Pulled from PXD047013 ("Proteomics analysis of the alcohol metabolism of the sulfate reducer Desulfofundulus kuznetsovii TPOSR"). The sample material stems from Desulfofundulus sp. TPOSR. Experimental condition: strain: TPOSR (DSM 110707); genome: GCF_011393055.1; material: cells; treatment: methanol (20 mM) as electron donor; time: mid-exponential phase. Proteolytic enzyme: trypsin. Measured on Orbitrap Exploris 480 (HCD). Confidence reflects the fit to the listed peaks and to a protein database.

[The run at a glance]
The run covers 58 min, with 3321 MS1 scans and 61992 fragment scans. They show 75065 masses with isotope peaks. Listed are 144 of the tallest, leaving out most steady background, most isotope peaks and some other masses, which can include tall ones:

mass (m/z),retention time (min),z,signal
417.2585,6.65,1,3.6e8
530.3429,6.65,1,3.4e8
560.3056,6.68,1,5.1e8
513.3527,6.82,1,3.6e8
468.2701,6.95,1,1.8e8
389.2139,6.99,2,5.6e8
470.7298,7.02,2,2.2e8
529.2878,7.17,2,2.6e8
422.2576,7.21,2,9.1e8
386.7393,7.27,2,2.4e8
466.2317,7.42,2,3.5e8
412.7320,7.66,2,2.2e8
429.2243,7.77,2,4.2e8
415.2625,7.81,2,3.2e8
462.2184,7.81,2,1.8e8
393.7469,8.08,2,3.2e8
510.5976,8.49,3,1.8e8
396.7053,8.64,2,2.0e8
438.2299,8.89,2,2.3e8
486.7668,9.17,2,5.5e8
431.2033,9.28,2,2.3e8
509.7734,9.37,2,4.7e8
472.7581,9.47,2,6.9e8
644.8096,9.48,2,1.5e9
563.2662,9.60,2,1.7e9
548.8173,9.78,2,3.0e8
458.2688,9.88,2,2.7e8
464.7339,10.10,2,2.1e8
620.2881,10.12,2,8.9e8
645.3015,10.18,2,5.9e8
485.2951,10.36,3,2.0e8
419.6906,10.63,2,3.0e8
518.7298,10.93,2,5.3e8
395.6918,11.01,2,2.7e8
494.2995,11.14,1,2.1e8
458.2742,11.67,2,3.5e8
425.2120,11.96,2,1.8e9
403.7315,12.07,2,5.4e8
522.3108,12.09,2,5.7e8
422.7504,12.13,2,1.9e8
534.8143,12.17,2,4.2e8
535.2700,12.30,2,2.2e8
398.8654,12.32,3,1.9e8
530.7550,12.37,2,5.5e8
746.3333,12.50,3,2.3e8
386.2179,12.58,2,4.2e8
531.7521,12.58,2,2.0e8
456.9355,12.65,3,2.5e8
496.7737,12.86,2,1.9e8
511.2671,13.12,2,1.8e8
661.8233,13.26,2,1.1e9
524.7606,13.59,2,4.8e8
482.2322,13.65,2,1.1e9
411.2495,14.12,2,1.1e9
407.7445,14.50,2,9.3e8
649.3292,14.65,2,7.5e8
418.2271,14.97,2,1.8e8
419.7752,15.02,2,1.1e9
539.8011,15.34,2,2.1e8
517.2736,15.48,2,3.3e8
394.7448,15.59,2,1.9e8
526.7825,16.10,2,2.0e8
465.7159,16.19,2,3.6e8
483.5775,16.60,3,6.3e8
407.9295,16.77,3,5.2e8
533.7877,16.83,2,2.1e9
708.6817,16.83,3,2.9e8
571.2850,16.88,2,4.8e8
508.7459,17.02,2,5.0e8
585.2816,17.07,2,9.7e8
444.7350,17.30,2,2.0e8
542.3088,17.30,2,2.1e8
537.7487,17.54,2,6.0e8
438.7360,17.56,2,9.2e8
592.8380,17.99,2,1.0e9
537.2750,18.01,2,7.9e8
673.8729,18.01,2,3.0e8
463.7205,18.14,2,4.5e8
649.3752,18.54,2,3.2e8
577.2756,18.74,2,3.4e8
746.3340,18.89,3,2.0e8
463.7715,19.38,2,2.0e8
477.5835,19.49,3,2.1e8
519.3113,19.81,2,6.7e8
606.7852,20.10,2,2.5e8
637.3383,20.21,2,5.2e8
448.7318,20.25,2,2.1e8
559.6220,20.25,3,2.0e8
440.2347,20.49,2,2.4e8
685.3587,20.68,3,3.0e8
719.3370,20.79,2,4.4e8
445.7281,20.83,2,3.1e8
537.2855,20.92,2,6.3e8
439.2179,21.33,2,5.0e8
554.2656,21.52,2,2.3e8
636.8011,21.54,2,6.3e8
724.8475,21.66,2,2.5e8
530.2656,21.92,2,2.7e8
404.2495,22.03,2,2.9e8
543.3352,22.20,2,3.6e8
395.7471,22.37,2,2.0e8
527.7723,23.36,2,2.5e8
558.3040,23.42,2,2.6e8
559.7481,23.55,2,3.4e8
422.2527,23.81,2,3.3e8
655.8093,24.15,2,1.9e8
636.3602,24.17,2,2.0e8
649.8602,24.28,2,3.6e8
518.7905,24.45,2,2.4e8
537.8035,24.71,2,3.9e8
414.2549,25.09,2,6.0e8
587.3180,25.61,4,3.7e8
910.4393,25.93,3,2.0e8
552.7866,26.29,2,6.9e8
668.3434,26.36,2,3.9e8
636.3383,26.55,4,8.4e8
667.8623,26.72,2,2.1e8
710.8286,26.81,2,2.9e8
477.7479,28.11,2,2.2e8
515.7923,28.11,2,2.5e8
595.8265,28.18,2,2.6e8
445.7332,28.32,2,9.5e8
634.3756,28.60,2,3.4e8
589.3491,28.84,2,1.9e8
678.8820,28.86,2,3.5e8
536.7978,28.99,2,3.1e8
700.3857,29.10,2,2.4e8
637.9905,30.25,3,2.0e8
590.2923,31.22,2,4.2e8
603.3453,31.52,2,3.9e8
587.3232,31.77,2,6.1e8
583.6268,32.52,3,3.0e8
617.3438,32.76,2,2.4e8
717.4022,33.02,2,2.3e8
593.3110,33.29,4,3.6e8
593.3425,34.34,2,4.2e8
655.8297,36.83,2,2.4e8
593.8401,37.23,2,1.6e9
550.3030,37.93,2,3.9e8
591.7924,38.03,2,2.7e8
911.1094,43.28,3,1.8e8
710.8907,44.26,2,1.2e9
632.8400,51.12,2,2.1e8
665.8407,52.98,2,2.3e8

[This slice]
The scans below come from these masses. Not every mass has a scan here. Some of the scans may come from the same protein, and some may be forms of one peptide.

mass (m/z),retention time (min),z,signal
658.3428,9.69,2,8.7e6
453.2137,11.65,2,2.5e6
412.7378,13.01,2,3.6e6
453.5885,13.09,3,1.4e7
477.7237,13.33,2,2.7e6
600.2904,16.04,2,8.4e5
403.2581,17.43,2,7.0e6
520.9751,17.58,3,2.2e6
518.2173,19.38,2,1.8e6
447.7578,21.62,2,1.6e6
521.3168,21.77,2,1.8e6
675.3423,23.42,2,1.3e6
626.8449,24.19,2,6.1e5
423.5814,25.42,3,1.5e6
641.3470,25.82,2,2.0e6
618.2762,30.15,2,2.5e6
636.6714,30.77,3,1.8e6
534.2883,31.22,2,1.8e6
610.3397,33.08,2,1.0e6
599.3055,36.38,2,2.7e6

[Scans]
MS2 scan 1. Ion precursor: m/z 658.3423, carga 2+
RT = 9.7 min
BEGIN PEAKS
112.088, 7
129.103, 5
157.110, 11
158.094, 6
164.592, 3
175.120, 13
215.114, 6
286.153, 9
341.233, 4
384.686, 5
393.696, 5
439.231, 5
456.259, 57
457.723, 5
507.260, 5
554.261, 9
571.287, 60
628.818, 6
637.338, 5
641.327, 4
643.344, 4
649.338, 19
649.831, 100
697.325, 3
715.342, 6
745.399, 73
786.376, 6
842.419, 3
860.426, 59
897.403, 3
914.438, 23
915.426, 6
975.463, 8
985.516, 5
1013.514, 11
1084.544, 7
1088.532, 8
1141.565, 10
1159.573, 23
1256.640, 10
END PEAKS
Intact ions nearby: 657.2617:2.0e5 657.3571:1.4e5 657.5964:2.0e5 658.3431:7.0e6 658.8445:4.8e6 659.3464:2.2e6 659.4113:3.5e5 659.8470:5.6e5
What each peak is: {"immonium R-NH3": 112.088, "y1-H2O": 157.110, "y1-NH3": 158.094, "y1": 175.120, "y2-NH3": 215.114, "y3-NH3": 286.153, "b3": 341.233, "b8-H2O^2": 384.686, "b8^2": 393.696, "b4-NH3": 439.231, "b4": 456.259, "b9^2": 457.723, "b10^2": 507.260, "b5-NH3": 554.261, "b5": 571.287, "parent-H2O^2": 649.338, "parent-NH3^2": 649.831, "b7-H2O": 697.325, "b7": 715.342, "y8": 745.399, "b8": 786.376, "y9-H2O": 842.419, "y9": 860.426, "b9-NH3": 897.403, "b9": 914.438, "y10": 975.463, "a10": 985.516, "b10": 1013.514, "b11": 1084.544, "y11": 1088.532, "b12": 1141.565, "y12": 1159.573}
Possible identities: {"RAIDDGSAQVAGR": "99%"}
Source protein: Electron transfer flavoprotein subunit beta (GFC01_15160, A0A6N7IVT4, Desulfofundulus thermobenzoicus)

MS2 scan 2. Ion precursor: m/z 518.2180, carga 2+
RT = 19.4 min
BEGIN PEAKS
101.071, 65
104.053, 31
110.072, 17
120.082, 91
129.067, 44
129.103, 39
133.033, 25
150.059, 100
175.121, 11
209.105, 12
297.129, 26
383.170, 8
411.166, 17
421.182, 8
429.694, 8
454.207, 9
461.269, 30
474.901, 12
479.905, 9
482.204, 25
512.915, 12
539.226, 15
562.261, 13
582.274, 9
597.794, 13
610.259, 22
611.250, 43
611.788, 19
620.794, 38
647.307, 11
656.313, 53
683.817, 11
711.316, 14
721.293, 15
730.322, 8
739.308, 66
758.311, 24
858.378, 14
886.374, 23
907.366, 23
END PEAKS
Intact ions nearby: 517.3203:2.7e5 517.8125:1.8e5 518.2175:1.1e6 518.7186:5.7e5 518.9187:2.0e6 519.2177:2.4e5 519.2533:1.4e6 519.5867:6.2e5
What each peak is: {"a2": 101.071, "immonium M": 104.053, "immonium H": 110.072, "immonium F": 120.082, "b2": 129.067, "y1": 150.059, "internal-AH": 209.105, "y2": 297.129, "internal-SDAH": 411.166, "b6": 539.226, "b7": 610.259, "b8-H2O": 721.293, "b8": 739.308, "a9": 858.378, "b9": 886.374, "y8": 907.366}
Possible identities: {"GASDAHAEFM": "99%"}
Source protein: M18 family aminopeptidase (SAMN02745219_00808, A0A1M6D3I5, Desulfofundulus thermosubterraneus)

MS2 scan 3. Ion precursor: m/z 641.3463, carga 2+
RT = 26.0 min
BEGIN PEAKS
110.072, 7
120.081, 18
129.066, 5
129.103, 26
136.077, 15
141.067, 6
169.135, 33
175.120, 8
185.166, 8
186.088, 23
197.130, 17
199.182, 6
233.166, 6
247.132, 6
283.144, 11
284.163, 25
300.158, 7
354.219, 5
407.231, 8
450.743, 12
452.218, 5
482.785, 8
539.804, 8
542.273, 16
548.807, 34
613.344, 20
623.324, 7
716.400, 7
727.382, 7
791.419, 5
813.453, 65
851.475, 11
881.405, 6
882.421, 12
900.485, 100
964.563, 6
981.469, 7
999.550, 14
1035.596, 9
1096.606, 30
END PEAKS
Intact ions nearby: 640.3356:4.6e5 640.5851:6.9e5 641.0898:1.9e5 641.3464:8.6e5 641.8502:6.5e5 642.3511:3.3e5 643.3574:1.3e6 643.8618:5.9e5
What each peak is: {"internal-PV-CO": 169.135, "y1": 175.120, "b2": 186.088, "internal-PV": 197.130, "b3": 283.144, "internal-PVS": 284.163, "internal-EIG": 300.158, "y7^2": 407.231, "y8^2": 450.743, "b5-NH3": 452.218, "y10-H2O^2": 539.804, "y10^2": 548.807, "y6": 716.400, "y7": 813.453, "y8": 900.485, "y9": 999.550, "y10": 1096.606}
Possible identities: {"ANPVSPIEEIGR": "99%"}
Source protein: ADP-ribosyl-[dinitrogen reductase] hydrolase (SAMN02745219_01424, A0A1M6FAJ8, Desulfofundulus thermosubterraneus)

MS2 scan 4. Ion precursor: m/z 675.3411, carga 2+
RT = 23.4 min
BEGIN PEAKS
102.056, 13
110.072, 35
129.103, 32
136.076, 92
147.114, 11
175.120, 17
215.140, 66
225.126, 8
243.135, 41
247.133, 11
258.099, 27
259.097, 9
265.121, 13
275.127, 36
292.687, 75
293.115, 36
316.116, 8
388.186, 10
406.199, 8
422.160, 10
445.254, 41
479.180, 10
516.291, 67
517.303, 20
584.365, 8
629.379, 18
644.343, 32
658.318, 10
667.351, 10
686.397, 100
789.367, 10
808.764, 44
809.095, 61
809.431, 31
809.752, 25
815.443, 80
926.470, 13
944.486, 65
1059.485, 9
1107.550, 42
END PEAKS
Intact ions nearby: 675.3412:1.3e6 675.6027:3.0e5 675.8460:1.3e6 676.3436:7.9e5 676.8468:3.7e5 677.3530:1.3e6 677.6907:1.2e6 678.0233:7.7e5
What each peak is: {"a1": 102.056, "immonium Y": 136.076, "y1": 175.120, "a2": 215.140, "b2-H2O": 225.126, "b2": 243.135, "internal-YE-CO": 265.121, "internal-YE": 293.115, "internal-EEG": 316.116, "b3-H2O": 388.186, "b3": 406.199, "internal-YEE": 422.160, "y5": 445.254, "internal-YEEG": 479.180, "y6": 516.291, "y7": 629.379, "y8": 686.397, "y9": 815.443, "y10-H2O": 926.470, "y10": 944.486, "y11": 1107.550}
Possible identities: {"ELYEEGLAGGGVR": "99%"}
Source protein: SNF2 family N-terminal domain-containing protein (SAMN02745219_00717, A0A1M6CQ88, Desulfofundulus thermosubterraneus)

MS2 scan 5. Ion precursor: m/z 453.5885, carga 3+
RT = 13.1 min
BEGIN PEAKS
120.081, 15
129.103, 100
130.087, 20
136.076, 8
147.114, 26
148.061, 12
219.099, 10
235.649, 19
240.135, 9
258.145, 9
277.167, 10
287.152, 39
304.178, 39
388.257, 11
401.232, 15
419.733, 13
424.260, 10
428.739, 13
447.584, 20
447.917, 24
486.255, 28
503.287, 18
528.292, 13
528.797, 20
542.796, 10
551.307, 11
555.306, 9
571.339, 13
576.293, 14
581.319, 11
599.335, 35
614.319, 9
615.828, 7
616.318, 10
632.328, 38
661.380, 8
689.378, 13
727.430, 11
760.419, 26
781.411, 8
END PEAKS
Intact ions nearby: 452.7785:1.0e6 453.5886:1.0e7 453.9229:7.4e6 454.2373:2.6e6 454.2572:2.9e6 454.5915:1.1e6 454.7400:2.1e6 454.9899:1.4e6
What each peak is: {"immonium F": 120.081, "y1-H2O": 129.103, "y1-NH3": 130.087, "y1": 147.114, "y2-NH3": 258.145, "b2-NH3": 287.152, "b2": 304.178, "y3": 388.257, "b3": 401.232, "b7-H2O^2": 419.733, "internal-PPTK": 424.260, "b7^2": 428.739, "parent-H2O^3": 447.584, "parent-NH3^3": 447.917, "b8^2": 486.255, "y4": 503.287, "y9^2": 528.292, "b9^2": 542.796, "a5": 571.339, "b5-H2O": 581.319, "b5": 599.335, "y5-H2O": 614.319, "y5": 632.328, "b6": 727.430, "y6": 760.419}
Possible identities: {"FRPPTKEDLQK": "45%", "FRPPTEKDLQK": "30%", "something else": "25%"}
These differ by one swap of neighbours.

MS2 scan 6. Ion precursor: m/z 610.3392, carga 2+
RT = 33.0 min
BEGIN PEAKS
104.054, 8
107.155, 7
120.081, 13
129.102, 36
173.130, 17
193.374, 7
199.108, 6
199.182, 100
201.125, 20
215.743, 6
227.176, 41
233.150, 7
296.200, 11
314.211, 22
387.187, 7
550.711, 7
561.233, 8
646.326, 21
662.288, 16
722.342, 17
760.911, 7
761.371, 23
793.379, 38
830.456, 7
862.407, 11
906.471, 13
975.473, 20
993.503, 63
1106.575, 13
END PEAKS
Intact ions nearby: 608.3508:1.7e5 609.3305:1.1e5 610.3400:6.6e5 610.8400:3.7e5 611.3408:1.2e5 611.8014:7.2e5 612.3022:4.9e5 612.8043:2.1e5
What each peak is: {"immonium M": 104.054, "internal-LS-CO": 173.130, "a2": 199.182, "internal-LS": 201.125, "b2": 227.176, "y2": 233.150, "b3-H2O": 296.200, "b3": 314.211, "internal-SLAD": 387.187, "y6": 722.342, "y7": 793.379, "y8": 906.471, "y9-H2O": 975.473, "y9": 993.503, "y10": 1106.575}
Possible identities: {"ILSLADKMDTL": "99%"}
Source protein: Glycine--tRNA ligase beta subunit (glyS, A0A1M6A5V4, Desulfofundulus thermosubterraneus)

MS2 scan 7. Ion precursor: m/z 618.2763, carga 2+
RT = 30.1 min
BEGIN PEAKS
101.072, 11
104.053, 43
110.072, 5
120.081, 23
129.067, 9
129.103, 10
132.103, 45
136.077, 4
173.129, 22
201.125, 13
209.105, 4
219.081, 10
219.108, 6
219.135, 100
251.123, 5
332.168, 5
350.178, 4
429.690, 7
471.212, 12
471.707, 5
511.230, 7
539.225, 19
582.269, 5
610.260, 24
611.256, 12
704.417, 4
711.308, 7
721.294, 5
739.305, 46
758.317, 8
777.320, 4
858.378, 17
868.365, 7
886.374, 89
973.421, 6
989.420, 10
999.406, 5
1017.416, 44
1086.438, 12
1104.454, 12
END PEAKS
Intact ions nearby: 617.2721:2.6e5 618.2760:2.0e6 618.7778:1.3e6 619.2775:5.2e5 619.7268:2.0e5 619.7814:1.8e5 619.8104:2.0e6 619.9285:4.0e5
Relative to scan 2, the neutral mass is about 200.12 Da heavier. Recurring here: that scan's b2, b6, b7, b8 and b9. Moved by the same mass: scan 2's y1 to 350.178 (y3 here).
What each peak is: {"a2": 101.072, "immonium M": 104.053, "immonium H": 110.072, "immonium F": 120.081, "b2": 129.067, "y1": 132.103, "y2-H2O": 201.125, "internal-AH": 209.105, "internal-MS": 219.081, "y2": 219.135, "y3-H2O": 332.168, "y3": 350.178, "a6": 511.230, "b6": 539.225, "a7": 582.269, "b7": 610.260, "a8": 711.308, "b8-H2O": 721.294, "b8": 739.305, "a9": 858.378, "b9-H2O": 868.365, "b9": 886.374, "a10": 989.420, "b10-H2O": 999.406, "b10": 1017.416, "b11-H2O": 1086.438, "b11": 1104.454}
Possible identities: {"GASDAHAEFMSL": "99%"}
Source protein: M18 family aminopeptidase (SAMN02745219_00808, A0A1M6D3I5, Desulfofundulus thermosubterraneus)

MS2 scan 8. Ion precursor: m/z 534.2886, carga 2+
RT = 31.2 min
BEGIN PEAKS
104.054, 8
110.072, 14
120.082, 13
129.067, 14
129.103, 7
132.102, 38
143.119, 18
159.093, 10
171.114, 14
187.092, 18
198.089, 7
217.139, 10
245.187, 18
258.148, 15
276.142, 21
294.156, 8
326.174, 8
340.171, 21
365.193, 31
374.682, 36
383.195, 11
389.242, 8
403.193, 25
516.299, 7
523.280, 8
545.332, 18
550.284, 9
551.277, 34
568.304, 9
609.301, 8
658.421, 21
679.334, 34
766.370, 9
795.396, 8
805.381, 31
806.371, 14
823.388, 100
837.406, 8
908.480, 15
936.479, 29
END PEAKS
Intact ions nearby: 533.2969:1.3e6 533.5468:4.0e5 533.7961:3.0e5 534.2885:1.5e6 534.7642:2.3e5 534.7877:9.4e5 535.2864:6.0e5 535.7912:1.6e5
What each peak is: {"immonium H": 110.072, "y1": 132.102, "internal-VA-CO": 143.119, "immonium W": 159.093, "internal-VA": 171.114, "y2": 245.187, "internal-SGL": 258.148, "b5^2": 276.142, "b3": 294.156, "b6^2": 340.171, "b4": 365.193, "b7-H2O^2": 374.682, "y4": 389.242, "b8-H2O^2": 403.193, "a5": 523.280, "b5": 551.277, "b6": 679.334, "b7": 766.370, "a8": 795.396, "b8-H2O": 805.381, "b8-NH3": 806.371, "b8": 823.388, "a9": 908.480, "b9": 936.479}
Possible identities: {"HGVAWQSGLL": "99%"}
Source protein: M18 family aminopeptidase (SAMN02745219_00808, A0A1M6D3I5, Desulfofundulus thermosubterraneus)

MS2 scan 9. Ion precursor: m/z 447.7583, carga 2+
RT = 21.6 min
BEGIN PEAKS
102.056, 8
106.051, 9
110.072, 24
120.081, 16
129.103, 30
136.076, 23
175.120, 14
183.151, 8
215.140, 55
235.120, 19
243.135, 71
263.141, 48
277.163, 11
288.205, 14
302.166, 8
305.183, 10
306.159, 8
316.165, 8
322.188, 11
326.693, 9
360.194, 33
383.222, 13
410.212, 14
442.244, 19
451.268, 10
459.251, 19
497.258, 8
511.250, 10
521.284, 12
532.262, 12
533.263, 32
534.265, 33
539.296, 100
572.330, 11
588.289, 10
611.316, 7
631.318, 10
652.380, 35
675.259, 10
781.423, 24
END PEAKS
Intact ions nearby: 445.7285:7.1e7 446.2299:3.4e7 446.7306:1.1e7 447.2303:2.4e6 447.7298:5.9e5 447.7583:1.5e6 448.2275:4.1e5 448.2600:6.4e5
What each peak is: {"immonium E": 102.056, "immonium H": 110.072, "y1-H2O": 129.103, "a2": 215.140, "internal-PH": 235.120, "b2": 243.135, "y3": 305.183, "internal-PHA": 306.159, "y6^2": 326.693, "y4": 442.244, "y5-H2O": 521.284, "y5": 539.296, "y6": 652.380, "y7": 781.423}
Possible identities: {"LEIPHASK": "99%"}
Source protein: Glycine--tRNA ligase beta subunit (glyS, A0A1M6A5V4, Desulfofundulus thermosubterraneus)

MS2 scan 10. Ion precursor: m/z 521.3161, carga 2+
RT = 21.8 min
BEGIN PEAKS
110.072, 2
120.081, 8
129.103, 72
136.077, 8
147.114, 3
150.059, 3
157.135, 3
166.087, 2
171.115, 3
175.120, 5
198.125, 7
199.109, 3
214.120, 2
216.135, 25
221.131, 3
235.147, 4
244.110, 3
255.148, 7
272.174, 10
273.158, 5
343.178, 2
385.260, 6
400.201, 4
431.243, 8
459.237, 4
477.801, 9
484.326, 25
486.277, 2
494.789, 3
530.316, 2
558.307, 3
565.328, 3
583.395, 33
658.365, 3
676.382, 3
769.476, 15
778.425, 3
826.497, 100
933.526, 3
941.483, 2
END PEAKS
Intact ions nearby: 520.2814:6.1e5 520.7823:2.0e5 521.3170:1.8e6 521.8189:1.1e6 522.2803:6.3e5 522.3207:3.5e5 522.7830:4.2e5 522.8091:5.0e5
What each peak is: {"y1": 175.120, "b2-H2O": 198.125, "b2-NH3": 199.109, "b2": 216.135, "internal-GW": 244.110, "b3-H2O": 255.148, "y2": 272.174, "b3": 273.158, "internal-GWV": 343.178, "y3": 385.260, "a4": 431.243, "b4": 459.237, "y8^2": 477.801, "y4": 484.326, "b5": 558.307, "y5": 583.395, "y6": 769.476, "y7": 826.497}
Possible identities: {"SKGWVVIPR": "99%"}
Source protein: Looped-hinge helix DNA binding domain-containing protein, AbrB family (SAMN02745219_03462, A0A1M6MK53, Desulfofundulus thermosubterraneus)

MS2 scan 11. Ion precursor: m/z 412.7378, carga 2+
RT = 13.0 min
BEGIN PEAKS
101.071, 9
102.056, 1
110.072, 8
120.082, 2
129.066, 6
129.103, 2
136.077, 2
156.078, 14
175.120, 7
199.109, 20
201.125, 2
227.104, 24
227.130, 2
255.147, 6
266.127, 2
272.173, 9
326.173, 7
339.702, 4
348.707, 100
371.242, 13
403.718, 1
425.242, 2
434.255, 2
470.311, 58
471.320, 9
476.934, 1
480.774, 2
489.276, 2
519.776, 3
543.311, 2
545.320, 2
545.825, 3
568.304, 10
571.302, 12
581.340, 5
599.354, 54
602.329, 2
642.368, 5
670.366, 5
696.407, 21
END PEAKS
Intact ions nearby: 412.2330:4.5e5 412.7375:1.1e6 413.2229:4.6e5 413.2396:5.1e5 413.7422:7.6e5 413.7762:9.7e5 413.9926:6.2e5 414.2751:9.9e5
What each peak is: {"a2": 101.071, "immonium E": 102.056, "b2": 129.066, "y1": 175.120, "internal-PE-CO": 199.109, "internal-PE": 227.104, "y2-NH3": 255.147, "y2": 272.173, "internal-PEV": 326.173, "y6-H2O^2": 339.702, "y6^2": 348.707, "y3": 371.242, "internal-PEVV": 425.242, "y4": 470.311, "y5-H2O": 581.340, "y5": 599.354, "y6": 696.407}
Possible identities: {"GAPEVVPR": "99%"}
Source protein: ADP-ribosyl-[dinitrogen reductase] hydrolase (SAMN02745219_01424, A0A1M6FAJ8, Desulfofundulus thermosubterraneus)

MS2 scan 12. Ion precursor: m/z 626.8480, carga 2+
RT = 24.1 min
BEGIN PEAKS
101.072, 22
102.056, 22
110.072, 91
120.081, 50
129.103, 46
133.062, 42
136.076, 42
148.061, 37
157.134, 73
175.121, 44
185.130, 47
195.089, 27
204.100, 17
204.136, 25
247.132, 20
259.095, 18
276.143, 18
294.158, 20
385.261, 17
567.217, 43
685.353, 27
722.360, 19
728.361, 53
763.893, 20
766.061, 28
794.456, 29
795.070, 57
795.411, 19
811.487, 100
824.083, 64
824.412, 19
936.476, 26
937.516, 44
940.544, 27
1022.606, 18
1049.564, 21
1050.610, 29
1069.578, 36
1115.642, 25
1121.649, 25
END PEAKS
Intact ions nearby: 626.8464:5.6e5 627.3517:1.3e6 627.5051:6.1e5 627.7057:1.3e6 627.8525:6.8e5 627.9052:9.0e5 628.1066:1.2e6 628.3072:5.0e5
What each peak is: {"immonium Q": 101.072, "immonium H": 110.072, "y1-H2O": 129.103, "b2": 195.089, "y2": 204.136, "b3": 294.158, "b9": 936.476, "b10": 1049.564}
Possible identities: {"HGVAWQSGLLGK": "90%"}
Source protein: M18 family aminopeptidase (SAMN02745219_00808, A0A1M6D3I5, Desulfofundulus thermosubterraneus)

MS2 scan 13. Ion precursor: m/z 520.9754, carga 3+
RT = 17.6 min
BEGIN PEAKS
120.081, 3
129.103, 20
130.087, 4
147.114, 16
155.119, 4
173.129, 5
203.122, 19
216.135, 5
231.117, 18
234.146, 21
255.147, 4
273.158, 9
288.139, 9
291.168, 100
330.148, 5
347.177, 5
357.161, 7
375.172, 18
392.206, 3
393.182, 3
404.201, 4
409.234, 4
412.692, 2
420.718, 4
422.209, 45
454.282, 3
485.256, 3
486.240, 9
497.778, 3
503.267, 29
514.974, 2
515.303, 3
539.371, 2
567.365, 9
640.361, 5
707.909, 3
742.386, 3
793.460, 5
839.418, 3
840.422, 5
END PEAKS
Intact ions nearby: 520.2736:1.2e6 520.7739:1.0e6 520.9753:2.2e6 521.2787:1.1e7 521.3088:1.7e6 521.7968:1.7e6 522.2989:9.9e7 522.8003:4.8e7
What each peak is: {"y1-H2O": 129.103, "y1-NH3": 130.087, "y1": 147.114, "a2": 173.129, "b4": 454.282, "y8^2": 497.778, "parent-H2O^3": 514.974, "parent-NH3^3": 515.303, "a5": 539.371, "b5": 567.365, "y5": 640.361, "b12^2": 707.909, "b7": 793.460}
Possible identities: {"SLRPLPEKWHGLK": "90%"}
Source protein: a variant or close relative of Lysine--tRNA ligase (lysS, A0A1M6JXT7, Desulfofundulus thermosubterraneus)

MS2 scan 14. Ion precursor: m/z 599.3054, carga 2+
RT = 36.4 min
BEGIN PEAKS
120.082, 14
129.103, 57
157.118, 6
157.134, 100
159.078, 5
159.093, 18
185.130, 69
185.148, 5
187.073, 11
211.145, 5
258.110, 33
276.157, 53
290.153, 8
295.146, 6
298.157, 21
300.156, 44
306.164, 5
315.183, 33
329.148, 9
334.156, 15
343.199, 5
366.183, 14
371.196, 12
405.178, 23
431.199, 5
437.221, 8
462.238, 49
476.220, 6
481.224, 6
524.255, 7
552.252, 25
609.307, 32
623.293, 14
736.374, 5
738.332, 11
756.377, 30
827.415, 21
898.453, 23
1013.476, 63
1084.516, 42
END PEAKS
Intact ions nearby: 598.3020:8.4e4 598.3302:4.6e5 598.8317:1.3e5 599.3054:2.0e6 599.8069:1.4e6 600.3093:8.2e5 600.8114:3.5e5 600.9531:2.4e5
What each peak is: {"immonium F": 120.082, "a2": 157.134, "internal-AD-CO": 159.078, "immonium W": 159.093, "b2": 185.130, "internal-AD": 187.073, "internal-ADA": 258.110, "y2": 276.157, "internal-AAF": 290.153, "internal-FF": 295.146, "b3": 300.156, "internal-FW-CO": 306.164, "internal-WK": 315.183, "internal-ADAA": 329.148, "internal-FW": 334.156, "a4": 343.199, "internal-AFF": 366.183, "b4": 371.196, "internal-DAAF": 405.178, "internal-AAFF": 437.221, "y3": 462.238, "internal-FFW": 481.224, "y4": 609.307, "b7": 736.374, "y5": 756.377, "y6": 827.415, "y7": 898.453, "y8": 1013.476, "y9": 1084.516}
Possible identities: {"LADAAFFWKE": "99%"}
Source protein: Glycine--tRNA ligase beta subunit (glyS, A0A1M6A5V4, Desulfofundulus thermosubterraneus)

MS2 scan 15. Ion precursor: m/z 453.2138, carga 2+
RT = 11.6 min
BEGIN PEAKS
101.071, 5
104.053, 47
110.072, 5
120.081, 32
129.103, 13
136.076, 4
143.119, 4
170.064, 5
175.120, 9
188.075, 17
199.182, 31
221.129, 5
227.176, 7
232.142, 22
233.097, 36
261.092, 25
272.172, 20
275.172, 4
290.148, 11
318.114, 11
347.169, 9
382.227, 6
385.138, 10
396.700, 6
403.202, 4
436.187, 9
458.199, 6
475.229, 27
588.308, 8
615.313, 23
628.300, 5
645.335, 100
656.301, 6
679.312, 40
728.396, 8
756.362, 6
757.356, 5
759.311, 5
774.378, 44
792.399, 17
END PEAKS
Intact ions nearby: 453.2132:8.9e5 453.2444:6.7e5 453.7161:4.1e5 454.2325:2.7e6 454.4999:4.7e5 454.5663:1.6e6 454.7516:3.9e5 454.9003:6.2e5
What each peak is: {"immonium Q": 101.071, "immonium M": 104.053, "y1": 175.120, "y2": 232.142, "a2": 233.097, "b2": 261.092, "b3": 318.114, "y3": 347.169, "y4-NH3": 458.199, "y4": 475.229, "y5": 588.308, "y6": 645.335, "y7-H2O": 756.362, "y7-NH3": 757.356, "y7": 774.378}
Possible identities: {"MEGIQDGR": "99%"}
Source protein: Acetyltransferase (SAMN02745219_00380, A0A1M6BBU5, Desulfofundulus thermosubterraneus)

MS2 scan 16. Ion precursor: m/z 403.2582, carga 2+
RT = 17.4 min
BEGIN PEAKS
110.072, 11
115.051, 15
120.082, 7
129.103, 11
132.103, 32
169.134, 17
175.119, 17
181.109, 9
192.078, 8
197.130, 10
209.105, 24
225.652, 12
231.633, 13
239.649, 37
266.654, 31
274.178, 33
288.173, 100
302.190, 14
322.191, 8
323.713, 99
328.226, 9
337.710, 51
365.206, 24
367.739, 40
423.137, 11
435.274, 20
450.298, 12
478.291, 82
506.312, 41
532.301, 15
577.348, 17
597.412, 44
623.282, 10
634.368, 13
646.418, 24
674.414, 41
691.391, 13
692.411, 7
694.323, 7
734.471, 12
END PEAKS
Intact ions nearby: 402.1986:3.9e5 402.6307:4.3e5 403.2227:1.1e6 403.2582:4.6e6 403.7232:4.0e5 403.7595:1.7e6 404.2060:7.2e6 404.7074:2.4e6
What each peak is: {"immonium H": 110.072, "y1": 175.119, "a2": 181.109, "b2": 209.105, "b3": 322.191, "y6^2": 367.739, "b4": 435.274, "y5": 597.412, "y6": 734.471}
Possible identities: {"AHLLVPR": "75%", "something else": "25%"}
Source protein: SNF2 family N-terminal domain-containing protein (SAMN02745219_00717, A0A1M6CQ88, Desulfofundulus thermosubterraneus), if the peptide is right

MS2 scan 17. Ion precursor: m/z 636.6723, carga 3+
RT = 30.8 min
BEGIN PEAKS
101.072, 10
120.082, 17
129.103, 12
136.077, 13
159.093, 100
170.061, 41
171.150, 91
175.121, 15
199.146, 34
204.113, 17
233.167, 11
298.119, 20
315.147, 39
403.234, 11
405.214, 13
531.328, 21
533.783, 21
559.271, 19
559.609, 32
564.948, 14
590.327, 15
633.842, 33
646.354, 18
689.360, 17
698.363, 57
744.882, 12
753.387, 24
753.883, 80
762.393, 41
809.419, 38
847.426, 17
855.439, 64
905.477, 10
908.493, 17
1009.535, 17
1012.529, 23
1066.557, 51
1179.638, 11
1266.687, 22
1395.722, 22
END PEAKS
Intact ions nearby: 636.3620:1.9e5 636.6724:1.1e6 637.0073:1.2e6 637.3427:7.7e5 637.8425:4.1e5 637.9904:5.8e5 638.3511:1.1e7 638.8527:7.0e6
What each peak is: {"immonium Q": 101.072, "immonium Y": 136.077, "immonium W": 159.093, "a2": 171.150, "y1": 175.121, "b2": 199.146, "internal-WQ": 315.147, "y3": 403.234, "y6^2": 405.214, "y4": 531.328, "y9^2": 533.783, "y10^2": 590.327, "y11^2": 633.842, "y5": 646.354, "y12-H2O^2": 689.360, "y12^2": 698.363, "b13-NH3^2": 744.882, "b13^2": 753.387, "y13-NH3^2": 753.883, "y13^2": 762.393, "y6": 809.419, "y14^2": 855.439, "y7": 908.493, "y8": 1009.535, "y9": 1066.557, "y10": 1179.638, "y11": 1266.687, "y12": 1395.722}
Possible identities: {"VVWQESLGTVYDKVER": "99%"}
Source protein: Glycine--tRNA ligase beta subunit (glyS, A0A1M6A5V4, Desulfofundulus thermosubterraneus)

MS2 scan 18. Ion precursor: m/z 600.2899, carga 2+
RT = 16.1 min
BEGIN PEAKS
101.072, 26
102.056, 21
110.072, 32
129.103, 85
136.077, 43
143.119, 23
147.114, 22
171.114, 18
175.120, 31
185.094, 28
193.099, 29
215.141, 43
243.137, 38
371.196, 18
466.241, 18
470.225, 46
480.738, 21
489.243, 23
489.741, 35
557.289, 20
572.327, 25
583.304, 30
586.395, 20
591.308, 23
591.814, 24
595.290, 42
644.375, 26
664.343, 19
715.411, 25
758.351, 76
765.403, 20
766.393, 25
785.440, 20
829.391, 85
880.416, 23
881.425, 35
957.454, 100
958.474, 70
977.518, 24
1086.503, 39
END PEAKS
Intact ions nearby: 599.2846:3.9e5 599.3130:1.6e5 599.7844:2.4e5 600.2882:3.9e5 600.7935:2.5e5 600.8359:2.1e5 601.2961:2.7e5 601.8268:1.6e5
What each peak is: {"immonium Q": 101.072, "immonium E": 102.056, "immonium Y": 136.077, "y1": 175.120, "a2": 215.141, "b2": 243.137, "b3": 371.196, "y3": 466.241, "y7-H2O^2": 470.225, "y4": 595.290, "y5": 758.351, "y6": 829.391, "y7": 957.454, "y8": 1086.503}
Possible identities: {"IEQAYEQYR": "99%"}
Source protein: Glycine--tRNA ligase beta subunit (glyS, A0A1M6A5V4, Desulfofundulus thermosubterraneus)

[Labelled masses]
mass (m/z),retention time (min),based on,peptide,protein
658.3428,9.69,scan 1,RAIDDGSAQVAGR,Electron transfer flavoprotein subunit beta (A0A6N7IVT4)
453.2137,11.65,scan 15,MEGIQDGR,Acetyltransferase (A0A1M6BBU5)
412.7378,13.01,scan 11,GAPEVVPR,ADP-ribosyl-[dinitrogen reductase] hydrolase (A0A1M6FAJ8)
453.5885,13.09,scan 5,FRPPTKEDLQK (only a guess),-
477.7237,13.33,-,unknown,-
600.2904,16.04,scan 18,IEQAYEQYR,glyS
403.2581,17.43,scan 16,AHLLVPR (uncertain),"SNF2 family N-terminal domain-containing protein (A0A1M6CQ88), if the peptide is right"
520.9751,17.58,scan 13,SLRPLPEKWHGLK,a variant or close relative of lysS
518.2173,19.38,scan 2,GASDAHAEFM,M18 family aminopeptidase (A0A1M6D3I5)
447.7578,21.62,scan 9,LEIPHASK,glyS
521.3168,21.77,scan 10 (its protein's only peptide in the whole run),SKGWVVIPR,"Looped-hinge helix DNA binding domain-containing protein, AbrB family (A0A1M6MK53) (rests on one peptide)"
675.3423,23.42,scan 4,ELYEEGLAGGGVR,SNF2 family N-terminal domain-containing protein (A0A1M6CQ88)
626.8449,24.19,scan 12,HGVAWQSGLLGK,M18 family aminopeptidase (A0A1M6D3I5)
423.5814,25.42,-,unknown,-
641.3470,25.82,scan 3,ANPVSPIEEIGR,ADP-ribosyl-[dinitrogen reductase] hydrolase (A0A1M6FAJ8)
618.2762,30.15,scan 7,GASDAHAEFMSL,M18 family aminopeptidase (A0A1M6D3I5)
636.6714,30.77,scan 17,VVWQESLGTVYDKVER,glyS
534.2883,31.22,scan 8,HGVAWQSGLL,M18 family aminopeptidase (A0A1M6D3I5)
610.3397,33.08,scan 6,ILSLADKMDTL,glyS
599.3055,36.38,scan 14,LADAAFFWKE,glyS

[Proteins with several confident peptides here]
- Scans 2, 7, 8 and 12: 4 peptides of M18 family aminopeptidase (SAMN02745219_00808, A0A1M6D3I5, Desulfofundulus thermosubterraneus). These scans cover residues 379-390 and 398-409 of its 464 residues.
- Scans 3 and 11: 2 peptides of ADP-ribosyl-[dinitrogen reductase] hydrolase (SAMN02745219_01424, A0A1M6FAJ8, Desulfofundulus thermosubterraneus). These scans cover residues 69-80 and 222-229 of its 326 residues.
- Scans 6, 9, 14, 17 and 18: 5 peptides of Glycine--tRNA ligase beta subunit (glyS, A0A1M6A5V4, Desulfofundulus thermosubterraneus). These scans cover residues 197-204, 326-335, 351-366, 453-463 and 506-514 of its 701 residues.